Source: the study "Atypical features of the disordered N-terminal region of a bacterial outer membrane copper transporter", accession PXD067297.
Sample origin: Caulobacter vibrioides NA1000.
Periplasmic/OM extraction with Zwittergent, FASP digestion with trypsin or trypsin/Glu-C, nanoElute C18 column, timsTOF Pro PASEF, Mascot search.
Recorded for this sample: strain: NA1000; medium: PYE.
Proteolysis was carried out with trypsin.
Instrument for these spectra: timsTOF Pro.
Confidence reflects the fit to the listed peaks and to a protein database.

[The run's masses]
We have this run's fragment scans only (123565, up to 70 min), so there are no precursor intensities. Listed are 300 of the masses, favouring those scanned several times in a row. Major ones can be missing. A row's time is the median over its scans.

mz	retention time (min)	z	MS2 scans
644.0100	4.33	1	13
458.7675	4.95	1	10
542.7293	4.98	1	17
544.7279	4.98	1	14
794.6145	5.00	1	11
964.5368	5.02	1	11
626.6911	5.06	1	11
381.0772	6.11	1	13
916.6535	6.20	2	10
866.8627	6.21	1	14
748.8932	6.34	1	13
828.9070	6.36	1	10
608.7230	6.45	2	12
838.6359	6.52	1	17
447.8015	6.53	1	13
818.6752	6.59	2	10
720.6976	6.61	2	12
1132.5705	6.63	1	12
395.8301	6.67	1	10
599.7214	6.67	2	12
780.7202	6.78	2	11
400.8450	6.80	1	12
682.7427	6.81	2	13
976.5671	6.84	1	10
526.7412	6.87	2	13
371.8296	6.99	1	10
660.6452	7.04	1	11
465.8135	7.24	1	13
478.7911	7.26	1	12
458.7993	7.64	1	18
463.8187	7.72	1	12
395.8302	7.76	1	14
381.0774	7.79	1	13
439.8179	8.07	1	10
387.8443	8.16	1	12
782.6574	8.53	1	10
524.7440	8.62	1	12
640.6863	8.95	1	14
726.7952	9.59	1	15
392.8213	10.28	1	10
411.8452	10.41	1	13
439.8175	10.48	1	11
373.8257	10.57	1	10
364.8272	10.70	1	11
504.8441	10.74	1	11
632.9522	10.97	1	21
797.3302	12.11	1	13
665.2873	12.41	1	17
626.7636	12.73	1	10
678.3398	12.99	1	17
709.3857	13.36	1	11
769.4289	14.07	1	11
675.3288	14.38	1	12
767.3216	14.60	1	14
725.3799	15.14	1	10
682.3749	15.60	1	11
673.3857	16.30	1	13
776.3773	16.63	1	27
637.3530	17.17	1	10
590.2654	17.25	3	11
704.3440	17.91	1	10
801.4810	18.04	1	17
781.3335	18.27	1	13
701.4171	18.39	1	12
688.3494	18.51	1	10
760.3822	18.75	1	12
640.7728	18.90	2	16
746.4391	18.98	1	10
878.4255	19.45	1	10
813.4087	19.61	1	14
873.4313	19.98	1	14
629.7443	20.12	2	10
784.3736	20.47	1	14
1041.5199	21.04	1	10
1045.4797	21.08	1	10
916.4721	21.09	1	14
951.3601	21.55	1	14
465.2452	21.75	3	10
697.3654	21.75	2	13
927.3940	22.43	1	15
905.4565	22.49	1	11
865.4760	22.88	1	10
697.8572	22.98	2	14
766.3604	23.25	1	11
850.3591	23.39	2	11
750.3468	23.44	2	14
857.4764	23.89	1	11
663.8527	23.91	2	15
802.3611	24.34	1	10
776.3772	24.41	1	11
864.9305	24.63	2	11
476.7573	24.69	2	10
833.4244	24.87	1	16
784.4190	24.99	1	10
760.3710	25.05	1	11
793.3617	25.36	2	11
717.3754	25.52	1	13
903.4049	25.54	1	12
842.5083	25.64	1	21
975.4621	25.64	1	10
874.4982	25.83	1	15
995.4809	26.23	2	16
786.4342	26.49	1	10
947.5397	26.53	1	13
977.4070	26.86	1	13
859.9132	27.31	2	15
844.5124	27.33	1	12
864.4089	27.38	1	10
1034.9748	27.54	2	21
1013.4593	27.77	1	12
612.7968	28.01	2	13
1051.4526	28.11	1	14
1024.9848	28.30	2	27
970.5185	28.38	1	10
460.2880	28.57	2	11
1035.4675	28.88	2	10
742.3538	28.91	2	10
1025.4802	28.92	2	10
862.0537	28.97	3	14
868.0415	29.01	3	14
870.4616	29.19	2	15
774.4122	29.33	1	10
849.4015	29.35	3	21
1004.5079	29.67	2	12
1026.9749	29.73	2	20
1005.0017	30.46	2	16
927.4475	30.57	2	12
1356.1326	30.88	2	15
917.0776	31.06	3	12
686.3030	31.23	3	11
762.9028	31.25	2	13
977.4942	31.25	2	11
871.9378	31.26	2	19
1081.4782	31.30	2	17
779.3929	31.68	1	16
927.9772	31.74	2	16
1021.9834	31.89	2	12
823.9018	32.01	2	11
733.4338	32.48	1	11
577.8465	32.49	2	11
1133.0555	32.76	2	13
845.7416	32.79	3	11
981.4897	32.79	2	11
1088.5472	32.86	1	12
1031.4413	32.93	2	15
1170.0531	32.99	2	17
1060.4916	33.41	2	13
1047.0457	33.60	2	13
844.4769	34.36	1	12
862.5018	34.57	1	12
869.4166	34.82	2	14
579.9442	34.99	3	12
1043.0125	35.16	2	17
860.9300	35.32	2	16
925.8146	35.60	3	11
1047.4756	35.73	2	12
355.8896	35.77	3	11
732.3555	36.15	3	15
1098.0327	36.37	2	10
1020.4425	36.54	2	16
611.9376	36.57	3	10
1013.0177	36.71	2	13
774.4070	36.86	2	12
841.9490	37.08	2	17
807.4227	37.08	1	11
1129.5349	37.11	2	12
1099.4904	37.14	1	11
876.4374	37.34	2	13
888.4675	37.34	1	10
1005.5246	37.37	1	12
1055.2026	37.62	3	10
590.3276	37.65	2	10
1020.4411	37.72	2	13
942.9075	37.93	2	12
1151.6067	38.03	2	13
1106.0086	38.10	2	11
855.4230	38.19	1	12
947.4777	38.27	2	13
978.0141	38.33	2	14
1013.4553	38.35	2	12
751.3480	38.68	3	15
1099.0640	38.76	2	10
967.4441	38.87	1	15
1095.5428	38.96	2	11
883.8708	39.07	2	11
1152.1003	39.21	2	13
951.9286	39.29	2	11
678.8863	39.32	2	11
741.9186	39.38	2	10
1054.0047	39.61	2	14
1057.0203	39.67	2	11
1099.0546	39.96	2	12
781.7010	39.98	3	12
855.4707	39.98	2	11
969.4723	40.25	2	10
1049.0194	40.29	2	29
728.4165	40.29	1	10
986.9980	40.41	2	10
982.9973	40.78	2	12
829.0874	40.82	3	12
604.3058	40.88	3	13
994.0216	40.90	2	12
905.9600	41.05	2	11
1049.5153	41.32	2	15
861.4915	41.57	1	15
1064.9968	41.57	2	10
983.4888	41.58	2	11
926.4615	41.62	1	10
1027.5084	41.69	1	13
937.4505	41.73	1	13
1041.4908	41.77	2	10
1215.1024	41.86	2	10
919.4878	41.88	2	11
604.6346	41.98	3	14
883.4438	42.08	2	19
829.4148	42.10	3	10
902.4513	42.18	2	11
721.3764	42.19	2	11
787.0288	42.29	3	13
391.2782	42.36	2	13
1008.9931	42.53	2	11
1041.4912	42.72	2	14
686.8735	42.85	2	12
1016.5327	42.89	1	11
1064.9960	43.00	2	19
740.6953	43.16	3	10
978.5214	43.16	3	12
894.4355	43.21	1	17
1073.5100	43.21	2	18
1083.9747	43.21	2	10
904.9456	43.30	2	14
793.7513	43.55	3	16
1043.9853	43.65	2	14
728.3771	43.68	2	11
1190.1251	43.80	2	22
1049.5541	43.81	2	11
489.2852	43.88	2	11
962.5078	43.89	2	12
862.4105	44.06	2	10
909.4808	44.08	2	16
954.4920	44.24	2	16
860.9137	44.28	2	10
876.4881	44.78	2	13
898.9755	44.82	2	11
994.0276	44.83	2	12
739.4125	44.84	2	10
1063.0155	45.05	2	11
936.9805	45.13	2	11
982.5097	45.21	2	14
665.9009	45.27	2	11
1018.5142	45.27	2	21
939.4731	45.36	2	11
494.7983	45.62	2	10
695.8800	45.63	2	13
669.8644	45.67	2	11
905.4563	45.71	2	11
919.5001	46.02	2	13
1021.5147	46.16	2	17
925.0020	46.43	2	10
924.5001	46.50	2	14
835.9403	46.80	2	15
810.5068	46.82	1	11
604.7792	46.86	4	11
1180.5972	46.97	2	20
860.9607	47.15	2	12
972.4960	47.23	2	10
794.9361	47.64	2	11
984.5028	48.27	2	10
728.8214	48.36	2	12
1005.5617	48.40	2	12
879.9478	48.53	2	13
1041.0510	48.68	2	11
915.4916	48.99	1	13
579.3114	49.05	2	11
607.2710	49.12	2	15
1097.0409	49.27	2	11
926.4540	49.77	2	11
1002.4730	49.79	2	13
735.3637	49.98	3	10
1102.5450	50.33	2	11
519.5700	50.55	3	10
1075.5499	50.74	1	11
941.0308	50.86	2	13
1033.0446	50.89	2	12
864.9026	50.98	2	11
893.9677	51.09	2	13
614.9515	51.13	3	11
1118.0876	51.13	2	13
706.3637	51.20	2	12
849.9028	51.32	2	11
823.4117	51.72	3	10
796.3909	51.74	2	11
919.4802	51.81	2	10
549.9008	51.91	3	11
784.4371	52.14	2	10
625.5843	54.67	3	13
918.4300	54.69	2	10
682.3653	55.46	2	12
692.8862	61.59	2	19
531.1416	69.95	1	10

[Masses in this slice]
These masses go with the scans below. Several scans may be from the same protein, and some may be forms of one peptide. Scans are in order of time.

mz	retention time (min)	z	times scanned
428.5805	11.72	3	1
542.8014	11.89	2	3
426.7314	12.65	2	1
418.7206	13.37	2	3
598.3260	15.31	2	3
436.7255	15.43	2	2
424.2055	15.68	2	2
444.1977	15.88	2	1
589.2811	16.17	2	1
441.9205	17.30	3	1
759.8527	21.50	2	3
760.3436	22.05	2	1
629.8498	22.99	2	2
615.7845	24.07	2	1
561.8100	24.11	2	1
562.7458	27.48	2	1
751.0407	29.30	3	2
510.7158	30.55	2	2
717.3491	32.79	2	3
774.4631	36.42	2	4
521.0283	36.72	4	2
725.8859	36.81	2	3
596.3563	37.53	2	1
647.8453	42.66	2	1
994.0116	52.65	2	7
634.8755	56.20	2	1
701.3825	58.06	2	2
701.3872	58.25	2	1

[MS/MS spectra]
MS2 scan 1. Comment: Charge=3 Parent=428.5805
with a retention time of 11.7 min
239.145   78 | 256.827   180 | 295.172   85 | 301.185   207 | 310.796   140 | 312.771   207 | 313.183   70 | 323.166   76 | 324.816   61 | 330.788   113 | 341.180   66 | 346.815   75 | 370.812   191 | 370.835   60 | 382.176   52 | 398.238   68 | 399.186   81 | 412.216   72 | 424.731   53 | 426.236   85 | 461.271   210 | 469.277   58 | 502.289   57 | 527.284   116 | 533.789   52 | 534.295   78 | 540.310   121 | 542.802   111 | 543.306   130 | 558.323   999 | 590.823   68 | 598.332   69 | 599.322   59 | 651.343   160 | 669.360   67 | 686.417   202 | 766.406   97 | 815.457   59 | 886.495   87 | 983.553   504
Peak assignments: y5 = 461.271, y6 = 558.323, y7 = 686.417, y8 = 815.457, y9 = 886.495, y10 = 983.553, y11^2 = 542.802, b3 = 301.185, b4 = 398.238, b5 = 469.277, y6-H2O = 540.310, y12-NH3^2 = 598.332, internal-PATA = 341.180, internal-TPAE = 399.186, internal-PATAA = 412.216, internal-PAEK = 426.236, y11^2 isotope = 543.306
Top hit: AKTPAEKPATAAK 99%
Source protein: ATP synthase subunit beta (atpD, Q9A2V9)

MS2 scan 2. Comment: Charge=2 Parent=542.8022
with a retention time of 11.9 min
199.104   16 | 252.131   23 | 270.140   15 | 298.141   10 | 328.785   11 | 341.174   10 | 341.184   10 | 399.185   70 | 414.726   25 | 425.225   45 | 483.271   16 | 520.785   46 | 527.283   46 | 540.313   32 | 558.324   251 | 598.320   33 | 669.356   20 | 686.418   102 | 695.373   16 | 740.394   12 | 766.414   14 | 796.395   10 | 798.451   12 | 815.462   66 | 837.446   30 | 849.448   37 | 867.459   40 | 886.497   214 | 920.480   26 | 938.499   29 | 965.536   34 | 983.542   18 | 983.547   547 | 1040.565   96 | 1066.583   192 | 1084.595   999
Compared with scan 1, the neutral mass is about 199.13 Da lighter. Shared peaks include that scan's y6, y7, y8, y9 and y10. Shifted by that mass: scan 1's b5 to 270.140 (b3 here).
Peak assignments: y6 = 558.324, y7 = 686.418, y8 = 815.462, y9 = 886.497, y10 = 983.547, b3 = 270.140, b4 = 399.185, b5 = 527.283, b7 = 695.373, b9 = 867.459, b10 = 938.499, y6-H2O = 540.313, y10-H2O = 965.536, y10-H2O^2 = 483.271, b3-H2O = 252.131, b9-H2O = 849.448, b9-H2O^2 = 425.225, b10-H2O = 920.480, precursor = 1084.595, internal-PAE = 298.141, internal-PATA = 341.184
Top hit: TPAEKPATAAK 99%
Source protein: ATP synthase subunit beta (atpD, Q9A2V9)

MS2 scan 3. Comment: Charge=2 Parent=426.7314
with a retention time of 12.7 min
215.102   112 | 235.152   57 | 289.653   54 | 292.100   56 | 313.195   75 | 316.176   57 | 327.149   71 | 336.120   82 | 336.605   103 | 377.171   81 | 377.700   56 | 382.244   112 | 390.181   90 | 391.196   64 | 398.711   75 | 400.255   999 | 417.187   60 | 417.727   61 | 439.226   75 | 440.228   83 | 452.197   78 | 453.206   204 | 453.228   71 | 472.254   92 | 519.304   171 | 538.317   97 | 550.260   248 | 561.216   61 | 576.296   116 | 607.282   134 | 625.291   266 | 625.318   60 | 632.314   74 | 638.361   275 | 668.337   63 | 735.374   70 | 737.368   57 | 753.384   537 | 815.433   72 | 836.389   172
Peak assignments: y4 = 400.255, y6 = 638.361, y7 = 753.384, b2 = 215.102, b4 = 453.206, b5 = 550.260, y4-H2O = 382.244, y7-H2O = 735.374, precursor-H2O^2 = 417.727
Top hit: VDTHPVGK 98%
Source protein: Hpt domain-containing protein (CCNA_01278, A0A0H3C6Y4)

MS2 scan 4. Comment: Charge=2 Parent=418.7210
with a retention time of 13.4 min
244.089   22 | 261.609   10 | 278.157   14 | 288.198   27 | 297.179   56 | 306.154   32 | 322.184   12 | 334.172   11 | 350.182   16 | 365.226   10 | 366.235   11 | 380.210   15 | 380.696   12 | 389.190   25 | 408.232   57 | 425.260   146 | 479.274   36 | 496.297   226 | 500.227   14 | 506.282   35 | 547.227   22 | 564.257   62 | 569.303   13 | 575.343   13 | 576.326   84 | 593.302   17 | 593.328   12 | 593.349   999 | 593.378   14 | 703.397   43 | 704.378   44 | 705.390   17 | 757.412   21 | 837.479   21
Peak assignments: y2 = 288.198, y3 = 425.260, y4 = 496.297, y5 = 593.349, y5^2 = 297.179, b2 = 244.089, y3-NH3 = 408.232, y4-NH3 = 479.274, y5-NH3 = 576.326, y6-NH3 = 704.378, internal-PAH = 306.154, internal-AHL = 322.184
Top hit: DQPAHLR 98%
Source protein: Electron transfer flavoprotein-ubiquinone oxidoreductase (fzeA, A0A0H3C7Z9)

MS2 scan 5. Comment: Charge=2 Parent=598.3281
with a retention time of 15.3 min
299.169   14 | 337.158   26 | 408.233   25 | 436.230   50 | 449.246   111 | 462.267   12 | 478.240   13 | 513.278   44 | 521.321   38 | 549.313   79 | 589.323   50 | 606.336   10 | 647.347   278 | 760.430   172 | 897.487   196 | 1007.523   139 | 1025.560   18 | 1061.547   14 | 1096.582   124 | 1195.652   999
Peak assignments: y4 = 462.267, y6 = 647.347, y7 = 760.430, y8 = 897.487, y8^2 = 449.246, y9^2 = 513.278, y10 = 1096.582, b3 = 299.169, b4 = 436.230, b5 = 549.313, b6 = 606.336, a4 = 408.233, a5 = 521.321, precursor-H2O^2 = 589.323, precursor = 1195.652
Top hit: VAQHLGQSTVR 99%
Source protein: ATP synthase subunit beta (atpD, Q9A2V9)

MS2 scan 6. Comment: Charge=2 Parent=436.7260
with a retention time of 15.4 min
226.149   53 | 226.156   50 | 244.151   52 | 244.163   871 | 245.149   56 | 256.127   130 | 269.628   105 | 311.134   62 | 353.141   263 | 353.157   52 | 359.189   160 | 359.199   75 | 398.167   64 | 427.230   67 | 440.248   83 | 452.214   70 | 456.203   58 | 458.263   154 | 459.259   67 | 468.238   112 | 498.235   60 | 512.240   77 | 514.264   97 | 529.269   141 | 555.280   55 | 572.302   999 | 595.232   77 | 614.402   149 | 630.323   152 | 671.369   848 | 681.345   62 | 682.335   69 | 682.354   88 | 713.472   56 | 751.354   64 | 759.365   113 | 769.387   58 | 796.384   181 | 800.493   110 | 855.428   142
Peak assignments: y2 = 244.163, y3 = 359.189, y4 = 458.263, y5 = 572.302, y6 = 671.369, b5 = 514.264, y2-H2O = 226.156, y4-H2O = 440.248, y5-NH3 = 555.280, b4-NH3 = 398.167, internal-NVNV = 427.230
Top hit: SNVNVDPK 99%
Source protein: ATP synthase subunit beta (atpD, Q9A2V9)

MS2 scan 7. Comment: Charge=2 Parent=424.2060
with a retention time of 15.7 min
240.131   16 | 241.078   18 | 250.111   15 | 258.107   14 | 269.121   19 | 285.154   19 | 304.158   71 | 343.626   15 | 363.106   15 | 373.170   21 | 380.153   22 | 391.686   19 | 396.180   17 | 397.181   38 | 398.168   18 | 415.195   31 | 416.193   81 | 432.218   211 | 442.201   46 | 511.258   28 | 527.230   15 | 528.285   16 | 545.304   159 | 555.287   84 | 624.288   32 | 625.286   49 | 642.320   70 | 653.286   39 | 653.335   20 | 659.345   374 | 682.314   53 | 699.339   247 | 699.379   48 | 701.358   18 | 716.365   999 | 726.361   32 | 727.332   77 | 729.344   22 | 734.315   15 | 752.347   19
Peak assignments: y2 = 304.158, y3 = 432.218, y4 = 545.304, y5 = 659.345, y6 = 716.365, b4 = 416.193, y5-NH3 = 642.320, y6-NH3 = 699.339, b5-NH3 = 527.230, precursor-H2O^2 = 415.195, internal-QE = 258.107, internal-GNL = 285.154
Top hit: MGNLQER 99%
Source protein: ATP synthase subunit beta (atpD, Q9A2V9)

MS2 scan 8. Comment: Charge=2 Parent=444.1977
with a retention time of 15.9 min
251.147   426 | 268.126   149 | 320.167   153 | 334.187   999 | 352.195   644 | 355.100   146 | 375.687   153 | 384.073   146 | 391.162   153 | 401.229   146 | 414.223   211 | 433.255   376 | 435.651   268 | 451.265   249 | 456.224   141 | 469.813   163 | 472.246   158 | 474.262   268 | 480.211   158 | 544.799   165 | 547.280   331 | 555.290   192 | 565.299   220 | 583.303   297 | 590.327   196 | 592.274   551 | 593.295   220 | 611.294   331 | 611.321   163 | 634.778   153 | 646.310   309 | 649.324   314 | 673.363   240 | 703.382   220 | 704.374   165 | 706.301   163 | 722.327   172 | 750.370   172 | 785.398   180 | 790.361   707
Peak assignments: b2 = 251.147, b3 = 352.195, b4 = 451.265, b5 = 611.294, b3-H2O = 334.187, b4-H2O = 433.255, b5-H2O = 593.295, b6-H2O = 722.327, a5 = 583.303
Top hit: LHTVC(cam)EE 85%
Source protein: Lipoyl synthase (lipA, B8GW82)

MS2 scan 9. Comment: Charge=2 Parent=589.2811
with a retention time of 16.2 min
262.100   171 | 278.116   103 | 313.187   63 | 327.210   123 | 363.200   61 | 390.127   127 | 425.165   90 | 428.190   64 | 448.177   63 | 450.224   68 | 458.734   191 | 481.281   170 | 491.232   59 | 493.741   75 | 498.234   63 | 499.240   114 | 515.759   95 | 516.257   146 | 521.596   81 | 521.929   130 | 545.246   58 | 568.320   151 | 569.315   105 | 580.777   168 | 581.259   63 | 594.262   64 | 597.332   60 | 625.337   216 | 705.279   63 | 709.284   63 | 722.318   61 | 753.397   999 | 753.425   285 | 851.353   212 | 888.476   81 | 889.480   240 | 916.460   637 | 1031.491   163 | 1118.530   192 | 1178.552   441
Peak assignments: y2 = 262.100, y3 = 425.165, y8 = 851.353, b3 = 327.210, b5 = 481.281, b6 = 568.320, b7 = 625.337, b8 = 753.397, b9 = 916.460, b9^2 = 458.734, b10^2 = 515.759, b9-NH3^2 = 450.224, precursor-NH3^2 = 580.777
Top hit: VRAPGSGQYNE 99%
Source protein: Lipoyl synthase (lipA, B8GW82)

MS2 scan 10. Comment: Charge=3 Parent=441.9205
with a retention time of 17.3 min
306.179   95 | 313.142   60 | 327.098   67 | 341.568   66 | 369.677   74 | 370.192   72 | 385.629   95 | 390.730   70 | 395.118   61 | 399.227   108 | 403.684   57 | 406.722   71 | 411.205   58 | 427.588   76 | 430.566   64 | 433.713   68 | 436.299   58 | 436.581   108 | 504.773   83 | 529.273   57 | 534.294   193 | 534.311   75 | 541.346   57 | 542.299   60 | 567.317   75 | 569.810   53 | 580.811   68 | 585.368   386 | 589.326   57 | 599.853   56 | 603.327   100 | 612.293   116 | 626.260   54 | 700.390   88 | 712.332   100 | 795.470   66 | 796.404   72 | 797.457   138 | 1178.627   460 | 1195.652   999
Peak assignments: y5 = 585.368, y6 = 700.390, y7 = 797.457, y7^2 = 399.227, y9^2 = 534.294, y10 = 1195.652, b6^2 = 370.192, y10-NH3 = 1178.627, y10-H2O^2 = 589.326
Top hit: KQNRPDTPVLR 95%
Source protein: Lipoyl synthase (lipA, B8GW82)

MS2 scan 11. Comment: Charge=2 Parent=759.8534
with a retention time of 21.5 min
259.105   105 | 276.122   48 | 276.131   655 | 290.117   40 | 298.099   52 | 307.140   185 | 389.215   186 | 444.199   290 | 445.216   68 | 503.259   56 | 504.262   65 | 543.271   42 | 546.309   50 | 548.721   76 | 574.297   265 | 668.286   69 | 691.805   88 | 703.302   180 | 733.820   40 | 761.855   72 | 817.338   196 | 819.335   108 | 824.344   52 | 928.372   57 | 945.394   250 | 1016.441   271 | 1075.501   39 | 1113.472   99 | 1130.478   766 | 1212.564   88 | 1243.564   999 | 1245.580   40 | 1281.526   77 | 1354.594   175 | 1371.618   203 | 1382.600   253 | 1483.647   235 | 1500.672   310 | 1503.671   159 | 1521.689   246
Peak assignments: y2 = 307.140, y3 = 444.199, y4 = 543.271, y5 = 703.302, y6 = 817.338, y7 = 945.394, y8 = 1016.441, y9 = 1130.478, y10 = 1243.564, y11 = 1371.618, b2 = 276.131, b3 = 389.215, b4 = 503.259, b5 = 574.297, b9 = 1075.501, b10 = 1212.564, y2-NH3 = 290.117, y7-NH3 = 928.372, y9-NH3 = 1113.472, b2-NH3 = 259.105, b11-H2O = 1354.594
Top hit: FQINAQNC(cam)VHC(cam)K 99%
Source protein: Electron transfer flavoprotein-ubiquinone oxidoreductase (fzeA, A0A0H3C7Z9)

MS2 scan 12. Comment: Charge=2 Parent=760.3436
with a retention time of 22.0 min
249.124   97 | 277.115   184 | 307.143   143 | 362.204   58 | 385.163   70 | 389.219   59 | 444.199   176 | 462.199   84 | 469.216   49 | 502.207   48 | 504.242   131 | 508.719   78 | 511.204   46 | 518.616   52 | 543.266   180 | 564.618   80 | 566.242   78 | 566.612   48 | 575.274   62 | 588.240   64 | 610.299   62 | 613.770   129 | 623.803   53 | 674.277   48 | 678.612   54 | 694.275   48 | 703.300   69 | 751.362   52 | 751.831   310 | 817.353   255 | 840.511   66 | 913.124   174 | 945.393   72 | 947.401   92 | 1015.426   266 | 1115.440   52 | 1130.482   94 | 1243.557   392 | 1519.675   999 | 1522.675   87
Relative to scan 11, this peptide measures about 0.98 Da heavier. Recurring here: scan 11's y2, y3, y4, y5, y6, y7, y9 and y10. Shifted by that mass: scan 11's b2 to 277.115, b4 to 504.242, b5 to 575.274.
Peak assignments: y2 = 307.143, y3 = 444.199, y4 = 543.266, y5 = 703.300, y6 = 817.353, y7 = 945.393, y8^2 = 508.719, y9 = 1130.482, y10 = 1243.557, b2 = 277.115, b4 = 504.242, b5 = 575.274, y10-NH3^2 = 613.770, a2 = 249.124, a3 = 362.204, precursor-NH3^2 = 751.831, precursor = 1519.675, internal-QNC(cam)V = 502.207, internal-NC(cam)VH = 511.204
Top hit: FQ(deam)INAQNC(cam)VHC(cam)K 95%
Source protein: Electron transfer flavoprotein-ubiquinone oxidoreductase (fzeA, A0A0H3C7Z9)

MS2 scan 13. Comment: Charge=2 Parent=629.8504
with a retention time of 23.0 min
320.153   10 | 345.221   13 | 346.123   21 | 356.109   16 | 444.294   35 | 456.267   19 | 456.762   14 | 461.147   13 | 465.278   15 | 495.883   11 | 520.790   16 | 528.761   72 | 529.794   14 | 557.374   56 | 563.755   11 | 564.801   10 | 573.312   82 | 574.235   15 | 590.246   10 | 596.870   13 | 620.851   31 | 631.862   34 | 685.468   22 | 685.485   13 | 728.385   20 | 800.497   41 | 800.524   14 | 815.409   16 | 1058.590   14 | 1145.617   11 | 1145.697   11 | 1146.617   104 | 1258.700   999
Peak assignments: y3 = 345.221, y4 = 444.294, y5 = 557.374, y6 = 685.468, y7 = 800.497, y8^2 = 465.278, y9 = 1058.590, y9^2 = 529.794, y10 = 1145.617, y10^2 = 573.312, b5 = 574.235, b7 = 815.409, y8-H2O^2 = 456.267, y8-NH3^2 = 456.762, y9-H2O^2 = 520.790, y10-NH3^2 = 564.801, precursor-H2O^2 = 620.851, precursor = 1258.700, internal-SEE = 346.123, internal-SEED = 461.147
Top hit: LSEEDKLVVAR 99%
Source protein: ATP synthase subunit beta (atpD, Q9A2V9)

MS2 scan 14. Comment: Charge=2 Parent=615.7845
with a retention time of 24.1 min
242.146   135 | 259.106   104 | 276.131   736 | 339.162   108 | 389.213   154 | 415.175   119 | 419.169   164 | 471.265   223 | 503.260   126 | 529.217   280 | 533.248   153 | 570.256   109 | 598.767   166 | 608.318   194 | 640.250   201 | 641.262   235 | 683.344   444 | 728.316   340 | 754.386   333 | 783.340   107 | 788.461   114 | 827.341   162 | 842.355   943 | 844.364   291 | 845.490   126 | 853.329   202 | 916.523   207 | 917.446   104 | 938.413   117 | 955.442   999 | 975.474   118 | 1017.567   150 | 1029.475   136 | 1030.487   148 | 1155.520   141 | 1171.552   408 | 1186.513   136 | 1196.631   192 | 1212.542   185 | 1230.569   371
Relative to scan 11, the neutral mass is about 288.14 Da lighter. Shared peaks include scan 11's b2, b3 and b4. Moved by the same mass: scan 11's y5 to 415.175 (y3 here), y8 to 728.316 (y6 here), y9 to 842.355 (y7 here), y10 to 955.442 (y8 here).
Peak assignments: y3 = 415.175, y4 = 529.217, y6 = 728.316, y7 = 842.355, y8 = 955.442, b2 = 276.131, b3 = 389.213, b4 = 503.260, y5-NH3 = 640.250, y8-NH3 = 938.413, b2-NH3 = 259.106, precursor = 1230.569
Top hit: FQINAQNC(cam)VH 99%
Source protein: Electron transfer flavoprotein-ubiquinone oxidoreductase (fzeA, A0A0H3C7Z9)

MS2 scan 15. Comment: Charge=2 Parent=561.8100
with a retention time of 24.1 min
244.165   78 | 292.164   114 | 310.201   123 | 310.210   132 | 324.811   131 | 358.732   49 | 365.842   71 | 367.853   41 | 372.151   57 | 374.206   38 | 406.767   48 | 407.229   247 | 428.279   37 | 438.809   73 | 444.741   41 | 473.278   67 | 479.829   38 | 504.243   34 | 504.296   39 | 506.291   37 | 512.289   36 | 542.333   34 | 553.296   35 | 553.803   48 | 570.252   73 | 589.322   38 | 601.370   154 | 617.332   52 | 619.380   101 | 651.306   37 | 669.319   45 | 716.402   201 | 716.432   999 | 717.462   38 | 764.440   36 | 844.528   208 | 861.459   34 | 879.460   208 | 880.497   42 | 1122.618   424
Peak assignments: y2 = 244.165, y3 = 407.229, y4 = 506.291, y5 = 619.380, y6 = 716.432, y7 = 844.528, y8^2 = 504.296, b4 = 504.243, b5 = 617.332, b6 = 716.402, b7 = 879.460, b7-H2O = 861.459, precursor-NH3^2 = 553.296, precursor = 1122.618, internal-YK = 292.164, internal-PIV = 310.210, internal-PIVY = 473.278
Top hit: DYKPIVYPK 99%
Source protein: Electron transfer flavoprotein-ubiquinone oxidoreductase (fzeA, A0A0H3C7Z9)

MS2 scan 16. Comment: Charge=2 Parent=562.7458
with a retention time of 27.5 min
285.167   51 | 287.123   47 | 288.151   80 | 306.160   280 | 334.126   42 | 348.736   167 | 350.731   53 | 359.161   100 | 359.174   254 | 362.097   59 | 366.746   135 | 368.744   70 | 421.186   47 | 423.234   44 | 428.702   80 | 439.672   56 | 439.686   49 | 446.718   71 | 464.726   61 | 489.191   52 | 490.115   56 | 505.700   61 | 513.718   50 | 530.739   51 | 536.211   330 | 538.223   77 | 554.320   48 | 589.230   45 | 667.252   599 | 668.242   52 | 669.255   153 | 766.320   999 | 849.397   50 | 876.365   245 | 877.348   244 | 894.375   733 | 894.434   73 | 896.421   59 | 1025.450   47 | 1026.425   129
Peak assignments: y2 = 306.160, y3 = 421.186, y4 = 536.211, y5 = 667.252, y5^2 = 334.126, y6 = 766.320, y7 = 894.375, b3 = 359.174, y7-H2O = 876.365, y7-NH3 = 877.348
Top hit: VMQVMDDMR 99%
Source protein: Lipoyl synthase (lipA, B8GW82)

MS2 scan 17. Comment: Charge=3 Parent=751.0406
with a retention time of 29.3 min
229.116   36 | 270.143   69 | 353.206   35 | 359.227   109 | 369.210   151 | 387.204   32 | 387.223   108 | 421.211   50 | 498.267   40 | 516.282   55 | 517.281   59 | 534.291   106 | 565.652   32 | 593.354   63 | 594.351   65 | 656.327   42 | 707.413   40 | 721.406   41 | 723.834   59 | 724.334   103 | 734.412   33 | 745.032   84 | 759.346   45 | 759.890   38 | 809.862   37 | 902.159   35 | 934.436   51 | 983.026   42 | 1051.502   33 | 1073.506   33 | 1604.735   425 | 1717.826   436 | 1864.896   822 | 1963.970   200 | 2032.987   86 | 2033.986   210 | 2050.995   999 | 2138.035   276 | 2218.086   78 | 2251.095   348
Peak assignments: y5 = 593.354, y6 = 721.406, y12^2 = 723.834, y13^2 = 759.346, y14 = 1604.735, y15 = 1717.826, y16 = 1864.896, y17 = 1963.970, y18 = 2050.995, y19 = 2138.035, b4 = 387.223, b5 = 534.291, b7 = 734.412, y18-H2O = 2032.987, y18-NH3 = 2033.986, b3-H2O = 270.143, b4-H2O = 369.210, b5-H2O = 516.282, a4 = 359.227, precursor-H2O^3 = 745.032, internal-SSVF = 421.211, y12^2 isotope = 724.334
Top hit: LSSVFLSATNHEEDQPAHLR 99%
Source protein: Electron transfer flavoprotein-ubiquinone oxidoreductase (fzeA, A0A0H3C7Z9)

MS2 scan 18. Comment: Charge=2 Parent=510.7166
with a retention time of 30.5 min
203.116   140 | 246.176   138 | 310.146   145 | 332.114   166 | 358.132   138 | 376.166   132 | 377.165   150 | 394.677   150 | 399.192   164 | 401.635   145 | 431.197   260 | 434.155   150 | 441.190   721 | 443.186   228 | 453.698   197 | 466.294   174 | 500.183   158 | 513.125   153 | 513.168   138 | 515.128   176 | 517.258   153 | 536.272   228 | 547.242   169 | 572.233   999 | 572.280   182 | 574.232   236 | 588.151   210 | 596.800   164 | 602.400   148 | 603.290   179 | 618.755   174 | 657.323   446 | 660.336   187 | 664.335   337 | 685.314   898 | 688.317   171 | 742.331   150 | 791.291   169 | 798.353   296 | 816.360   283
Peak assignments: b3 = 310.146, b4 = 441.190, b5 = 572.233, b6 = 685.314, b7 = 816.360, y4-H2O = 431.197, b7-H2O = 798.353, a6 = 657.323
Top hit: HATMMIMGE 95%
Source protein: Lipoyl synthase (lipA, B8GW82)

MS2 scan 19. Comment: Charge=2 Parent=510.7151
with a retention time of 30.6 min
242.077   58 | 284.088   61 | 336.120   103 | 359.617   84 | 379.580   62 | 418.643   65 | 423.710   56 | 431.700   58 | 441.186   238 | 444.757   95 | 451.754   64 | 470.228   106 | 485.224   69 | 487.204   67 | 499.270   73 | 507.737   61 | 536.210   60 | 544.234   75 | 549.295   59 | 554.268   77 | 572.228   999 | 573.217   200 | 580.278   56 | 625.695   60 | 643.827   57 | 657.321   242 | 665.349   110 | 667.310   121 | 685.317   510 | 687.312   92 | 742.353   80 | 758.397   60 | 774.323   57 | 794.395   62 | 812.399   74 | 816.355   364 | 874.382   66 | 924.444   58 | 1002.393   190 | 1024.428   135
The same precursor as scan 18 and at about the same time. Recurring here: scan 18's b4, b5, b6 and b7.
Peak assignments: y3 = 336.120, b4 = 441.186, b5 = 572.228, b6 = 685.317, b7 = 816.355, b6-H2O = 667.310, a5 = 544.234, a6 = 657.321
Top hit: HATMMIMGE 95%
Source protein: Lipoyl synthase (lipA, B8GW82)

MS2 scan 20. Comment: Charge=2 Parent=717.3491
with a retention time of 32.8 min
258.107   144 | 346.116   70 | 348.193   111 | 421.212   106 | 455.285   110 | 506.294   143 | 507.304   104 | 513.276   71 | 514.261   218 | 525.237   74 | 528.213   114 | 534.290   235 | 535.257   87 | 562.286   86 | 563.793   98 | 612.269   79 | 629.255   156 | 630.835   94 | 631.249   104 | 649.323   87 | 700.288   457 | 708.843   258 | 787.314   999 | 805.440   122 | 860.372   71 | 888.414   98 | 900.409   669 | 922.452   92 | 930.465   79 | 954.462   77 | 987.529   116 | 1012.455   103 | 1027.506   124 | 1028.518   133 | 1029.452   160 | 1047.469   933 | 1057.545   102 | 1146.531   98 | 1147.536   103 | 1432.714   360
Relative to scan 17, this peptide measures about 817.42 Da lighter. Shared peaks include that scan's b5. Moved by the same mass: that scan's y14 to 787.314 (y7 here), y15 to 900.409 (y8 here), y16 to 1047.469 (y9 here), y17 to 1146.531 (y10 here).
Peak assignments: y4 = 528.213, y5 = 629.255, y6 = 700.288, y7 = 787.314, y8 = 900.409, y9 = 1047.469, y10 = 1146.531, b5 = 534.290, b8 = 805.440, y9-H2O = 1029.452, a5 = 506.294, precursor-NH3^2 = 708.843, internal-FLS = 348.193, y10 isotope = 1147.536
Top hit: LSSVFLSATNHEE 99%
Source protein: Electron transfer flavoprotein-ubiquinone oxidoreductase (fzeA, A0A0H3C7Z9)

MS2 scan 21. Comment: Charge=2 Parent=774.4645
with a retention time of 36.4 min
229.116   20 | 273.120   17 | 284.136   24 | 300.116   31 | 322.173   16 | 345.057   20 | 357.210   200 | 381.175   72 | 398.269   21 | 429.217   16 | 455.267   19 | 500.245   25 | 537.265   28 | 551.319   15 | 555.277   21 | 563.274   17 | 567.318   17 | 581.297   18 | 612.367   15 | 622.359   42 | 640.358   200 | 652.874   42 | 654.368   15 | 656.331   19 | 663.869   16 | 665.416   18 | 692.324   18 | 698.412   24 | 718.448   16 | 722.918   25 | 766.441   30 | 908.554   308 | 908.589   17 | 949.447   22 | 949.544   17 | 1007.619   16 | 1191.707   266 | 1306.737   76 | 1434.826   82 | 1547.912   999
Peak assignments: y6 = 698.412, y8 = 908.554, y9 = 1007.619, y11 = 1191.707, y12 = 1306.737, y13 = 1434.826, b3 = 357.210, b6 = 640.358, b12^2 = 652.874, b6-H2O = 622.359, a6 = 612.367, precursor = 1547.912, internal-DPS = 300.116
Top hit: LKDPSVPIQVNLPK 99%
Source protein: Electron transfer flavoprotein-ubiquinone oxidoreductase (fzeA, A0A0H3C7Z9)

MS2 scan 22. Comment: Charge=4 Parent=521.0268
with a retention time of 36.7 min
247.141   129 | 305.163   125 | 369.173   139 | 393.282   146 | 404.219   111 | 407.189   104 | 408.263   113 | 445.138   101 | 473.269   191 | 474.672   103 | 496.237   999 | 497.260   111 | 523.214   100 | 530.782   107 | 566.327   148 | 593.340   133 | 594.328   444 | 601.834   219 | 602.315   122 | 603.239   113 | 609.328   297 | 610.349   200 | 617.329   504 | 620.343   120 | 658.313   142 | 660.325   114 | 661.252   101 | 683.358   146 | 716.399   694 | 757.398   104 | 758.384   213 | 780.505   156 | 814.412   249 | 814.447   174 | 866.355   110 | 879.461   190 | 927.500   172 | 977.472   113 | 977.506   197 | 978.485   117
Compared with scan 15, this peptide measures about 958.47 Da heavier. Recurring here: that scan's b5, b6 and b7.
Peak assignments: y4 = 496.237, y5 = 609.328, y5^2 = 305.163, y9 = 977.506, y11^2 = 601.834, y12^2 = 683.358, b3 = 407.189, b5 = 617.329, b6 = 716.399, b7 = 879.461, internal-PKPDGV = 594.328
Top hit: DYKPIVYPKPDGVISFDK 90%
Source protein: Electron transfer flavoprotein-ubiquinone oxidoreductase (fzeA, A0A0H3C7Z9)

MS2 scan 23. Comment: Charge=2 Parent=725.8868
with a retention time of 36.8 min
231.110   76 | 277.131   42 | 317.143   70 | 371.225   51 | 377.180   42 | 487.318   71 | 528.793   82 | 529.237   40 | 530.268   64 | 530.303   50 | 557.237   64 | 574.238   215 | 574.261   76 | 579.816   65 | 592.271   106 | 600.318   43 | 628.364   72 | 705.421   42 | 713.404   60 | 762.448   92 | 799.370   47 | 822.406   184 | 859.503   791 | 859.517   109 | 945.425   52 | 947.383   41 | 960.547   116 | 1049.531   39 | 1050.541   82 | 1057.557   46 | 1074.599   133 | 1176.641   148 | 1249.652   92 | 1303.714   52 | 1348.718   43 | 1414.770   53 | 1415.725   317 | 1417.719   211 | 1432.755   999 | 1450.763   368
Peak assignments: y4 = 487.318, y6 = 705.421, y7 = 762.448, y8 = 859.503, y9 = 960.547, y10 = 1074.599, b3 = 377.180, b5 = 592.271, y3-NH3 = 371.225, y10-NH3 = 1057.557, y10-H2O^2 = 528.793, y11-NH3^2 = 579.816, b5-H2O = 574.261, b8-H2O = 799.370, precursor = 1450.763, internal-TNT = 317.143
Top hit: QFTNTPGAFVQLK 99%
Source protein: ATP synthase subunit beta (atpD, Q9A2V9)

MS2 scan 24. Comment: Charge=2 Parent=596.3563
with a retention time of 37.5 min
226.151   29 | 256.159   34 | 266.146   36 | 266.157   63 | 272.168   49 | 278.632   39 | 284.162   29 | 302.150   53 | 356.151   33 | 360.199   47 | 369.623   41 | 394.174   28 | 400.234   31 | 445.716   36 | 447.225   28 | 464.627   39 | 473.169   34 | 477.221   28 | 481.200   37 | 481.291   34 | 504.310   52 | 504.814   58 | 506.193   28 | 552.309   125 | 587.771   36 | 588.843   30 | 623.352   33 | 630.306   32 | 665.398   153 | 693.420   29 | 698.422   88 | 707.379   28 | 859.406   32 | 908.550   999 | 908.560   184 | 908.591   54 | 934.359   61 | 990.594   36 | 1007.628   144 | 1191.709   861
Compared with scan 21, this peptide measures about 356.22 Da lighter. The peaks in common include scan 21's y6, y8 and y9.
Peak assignments: y6 = 698.422, y8 = 908.560, y9 = 1007.628, b3 = 284.162, y9-NH3 = 990.594, precursor = 1191.709
Top hit: PSVPIQVNLPK 65%
Source protein: Electron transfer flavoprotein-ubiquinone oxidoreductase (fzeA, A0A0H3C7Z9), if the peptide is right

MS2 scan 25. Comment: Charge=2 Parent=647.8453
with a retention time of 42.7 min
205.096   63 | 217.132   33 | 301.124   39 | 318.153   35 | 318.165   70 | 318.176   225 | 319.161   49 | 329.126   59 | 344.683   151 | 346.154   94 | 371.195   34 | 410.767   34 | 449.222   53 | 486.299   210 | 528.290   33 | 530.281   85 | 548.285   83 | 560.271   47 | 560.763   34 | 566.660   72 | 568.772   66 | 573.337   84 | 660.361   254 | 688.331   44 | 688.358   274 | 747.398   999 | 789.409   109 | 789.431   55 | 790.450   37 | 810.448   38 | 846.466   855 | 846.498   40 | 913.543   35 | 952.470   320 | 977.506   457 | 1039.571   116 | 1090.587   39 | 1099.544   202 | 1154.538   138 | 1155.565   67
Peak assignments: y4 = 486.299, y5 = 573.337, y6 = 660.361, y7 = 747.398, y8 = 846.466, y9 = 977.506, y10 = 1090.587, b2 = 205.096, b3 = 318.176, b4 = 449.222, b5 = 548.285, b5-H2O = 530.281
Top hit: GFLMVSSSPLTR 99%
Source protein: Lipoyl synthase (lipA, B8GW82)

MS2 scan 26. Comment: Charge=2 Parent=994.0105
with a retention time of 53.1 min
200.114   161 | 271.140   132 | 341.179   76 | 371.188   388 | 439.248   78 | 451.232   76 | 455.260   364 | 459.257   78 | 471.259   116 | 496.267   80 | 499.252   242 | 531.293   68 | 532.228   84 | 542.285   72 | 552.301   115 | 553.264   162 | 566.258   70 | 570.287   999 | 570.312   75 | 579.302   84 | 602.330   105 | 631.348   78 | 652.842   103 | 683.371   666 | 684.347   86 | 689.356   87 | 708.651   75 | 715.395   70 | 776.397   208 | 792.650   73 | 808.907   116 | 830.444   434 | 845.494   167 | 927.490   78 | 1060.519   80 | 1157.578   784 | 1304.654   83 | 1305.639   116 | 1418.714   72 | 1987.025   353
Peak assignments: y10 = 1060.519, y11 = 1157.578, y11^2 = 579.302, y12 = 1304.654, y15^2 = 808.907, b4 = 371.188, b5 = 499.252, b6 = 570.287, b7 = 683.371, b8 = 830.444, b9 = 927.490, b6-NH3 = 553.264, a5 = 471.259, internal-AAQ = 271.140
Top hit: DIAAQAIFPAVDPLDSTSR 90%
Source protein: ATP synthase subunit beta (atpD, Q9A2V9)

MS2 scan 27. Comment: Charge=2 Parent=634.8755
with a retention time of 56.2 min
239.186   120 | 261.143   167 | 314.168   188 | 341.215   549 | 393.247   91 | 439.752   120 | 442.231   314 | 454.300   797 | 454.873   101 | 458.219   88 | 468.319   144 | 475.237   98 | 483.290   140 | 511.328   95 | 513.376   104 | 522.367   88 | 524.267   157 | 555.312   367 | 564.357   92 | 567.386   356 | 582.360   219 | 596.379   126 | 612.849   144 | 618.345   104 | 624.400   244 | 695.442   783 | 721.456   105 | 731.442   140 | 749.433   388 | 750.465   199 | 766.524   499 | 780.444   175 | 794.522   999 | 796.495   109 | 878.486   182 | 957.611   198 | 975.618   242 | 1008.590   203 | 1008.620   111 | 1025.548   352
Peak assignments: y2 = 261.143, y4 = 475.237, b3 = 341.215, b4 = 454.300, b5 = 567.386, b6 = 624.400, b7 = 695.442, b8 = 794.522, b10 = 1008.620, internal-VVD = 314.168
Top hit: LVQIIGAVVDIE 99%
Source protein: ATP synthase subunit beta (atpD, Q9A2V9)

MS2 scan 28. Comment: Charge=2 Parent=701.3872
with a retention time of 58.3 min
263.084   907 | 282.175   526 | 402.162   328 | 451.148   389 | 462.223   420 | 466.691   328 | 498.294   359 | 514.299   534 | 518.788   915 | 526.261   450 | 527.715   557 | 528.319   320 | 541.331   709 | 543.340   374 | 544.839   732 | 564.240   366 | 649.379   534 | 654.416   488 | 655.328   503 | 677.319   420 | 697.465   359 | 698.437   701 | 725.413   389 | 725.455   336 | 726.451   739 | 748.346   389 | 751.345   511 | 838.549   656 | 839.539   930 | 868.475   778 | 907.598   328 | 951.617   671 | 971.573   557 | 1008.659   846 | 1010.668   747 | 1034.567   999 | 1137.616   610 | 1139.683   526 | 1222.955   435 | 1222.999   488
Peak assignments: y2 = 263.084, y4 = 451.148, y5 = 564.240, y6 = 677.319, y7 = 748.346, b5 = 541.331, b6 = 654.416, b7 = 725.455, b8 = 838.549, b9 = 951.617, b10 = 1008.659, b11 = 1139.683
Top hit: ALKDIIAILGMDE 99%
Source protein: ATP synthase subunit beta (atpD, Q9A2V9)

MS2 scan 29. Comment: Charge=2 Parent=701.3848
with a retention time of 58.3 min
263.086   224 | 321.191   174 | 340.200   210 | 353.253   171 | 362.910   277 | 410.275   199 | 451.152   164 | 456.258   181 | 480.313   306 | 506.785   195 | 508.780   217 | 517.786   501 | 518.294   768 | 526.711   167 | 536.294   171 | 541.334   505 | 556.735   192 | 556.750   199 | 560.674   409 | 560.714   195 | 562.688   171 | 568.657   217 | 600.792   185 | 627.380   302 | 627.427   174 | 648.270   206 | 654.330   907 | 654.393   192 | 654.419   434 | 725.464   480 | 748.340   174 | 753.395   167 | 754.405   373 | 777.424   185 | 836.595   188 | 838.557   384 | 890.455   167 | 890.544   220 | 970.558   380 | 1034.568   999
The same precursor as scan 28 and at about the same time. Shared peaks include that scan's b5, b6, b7, y2, y4 and y7.
Peak assignments: y2 = 263.086, y4 = 451.152, y7 = 748.340, b5 = 541.334, b6 = 654.419, b7 = 725.464
Top hit: ALKDIIAILGMDE 75%
Source protein: ATP synthase subunit beta (atpD, Q9A2V9), if the peptide is right

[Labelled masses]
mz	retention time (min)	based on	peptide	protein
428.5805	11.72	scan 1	AKTPAEKPATAAK	atpD
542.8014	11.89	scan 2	TPAEKPATAAK	atpD
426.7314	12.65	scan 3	VDTHPVGK	Hpt domain-containing protein (A0A0H3C6Y4)
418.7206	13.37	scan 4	DQPAHLR	fzeA
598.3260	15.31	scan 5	VAQHLGQSTVR	atpD
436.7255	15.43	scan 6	SNVNVDPK	atpD
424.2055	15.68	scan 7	MGNLQER	atpD
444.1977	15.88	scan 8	LHTVC(cam)EE	lipA
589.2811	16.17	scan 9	VRAPGSGQYNE	lipA
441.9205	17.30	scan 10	KQNRPDTPVLR	lipA
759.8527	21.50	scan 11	FQINAQNC(cam)VHC(cam)K	fzeA
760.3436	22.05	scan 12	FQ(deam)INAQNC(cam)VHC(cam)K	fzeA
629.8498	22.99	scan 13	LSEEDKLVVAR	atpD
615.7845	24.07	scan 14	FQINAQNC(cam)VH	fzeA
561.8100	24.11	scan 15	DYKPIVYPK	fzeA
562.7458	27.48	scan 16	VMQVMDDMR	lipA
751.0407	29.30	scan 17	LSSVFLSATNHEEDQPAHLR	fzeA
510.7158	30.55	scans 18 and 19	HATMMIMGE	lipA
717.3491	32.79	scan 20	LSSVFLSATNHEE	fzeA
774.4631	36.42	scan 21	LKDPSVPIQVNLPK	fzeA
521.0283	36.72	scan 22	DYKPIVYPKPDGVISFDK	fzeA
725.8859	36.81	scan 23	QFTNTPGAFVQLK	atpD
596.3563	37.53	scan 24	PSVPIQVNLPK (uncertain)	fzeA, if the peptide is right
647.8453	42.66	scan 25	GFLMVSSSPLTR	lipA
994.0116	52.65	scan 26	DIAAQAIFPAVDPLDSTSR	atpD
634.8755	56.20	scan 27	LVQIIGAVVDIE	atpD
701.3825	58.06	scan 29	ALKDIIAILGMDE (uncertain)	atpD, if the peptide is right
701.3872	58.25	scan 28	ALKDIIAILGMDE	atpD

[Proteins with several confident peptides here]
- Scans 1, 2, 5, 6, 7, 13, 23, 26, 27 and 28: 10 peptides of ATP synthase subunit beta (atpD, Q9A2V9). These scans cover residues 2-14, 67-78, 105-115, 259-266, 351-357, 400-418, 445-468 and 485-497 of its 539 residues. Scan 29 may belong here too.
- Scans 4, 11, 12, 14, 15, 17, 20, 21 and 22: 8 peptides of Electron transfer flavoprotein-ubiquinone oxidoreductase (fzeA, A0A0H3C7Z9). These scans cover residues 442-493 and 520-531 of its 558 residues. Scan 24 may belong here too.
- Scans 8, 9, 10, 16, 18, 19 and 25: 6 peptides of Lipoyl synthase (lipA, B8GW82). These scans cover residues 23-33, 40-50, 60-66, 80-88, 240-248 and 290-301 of its 325 residues.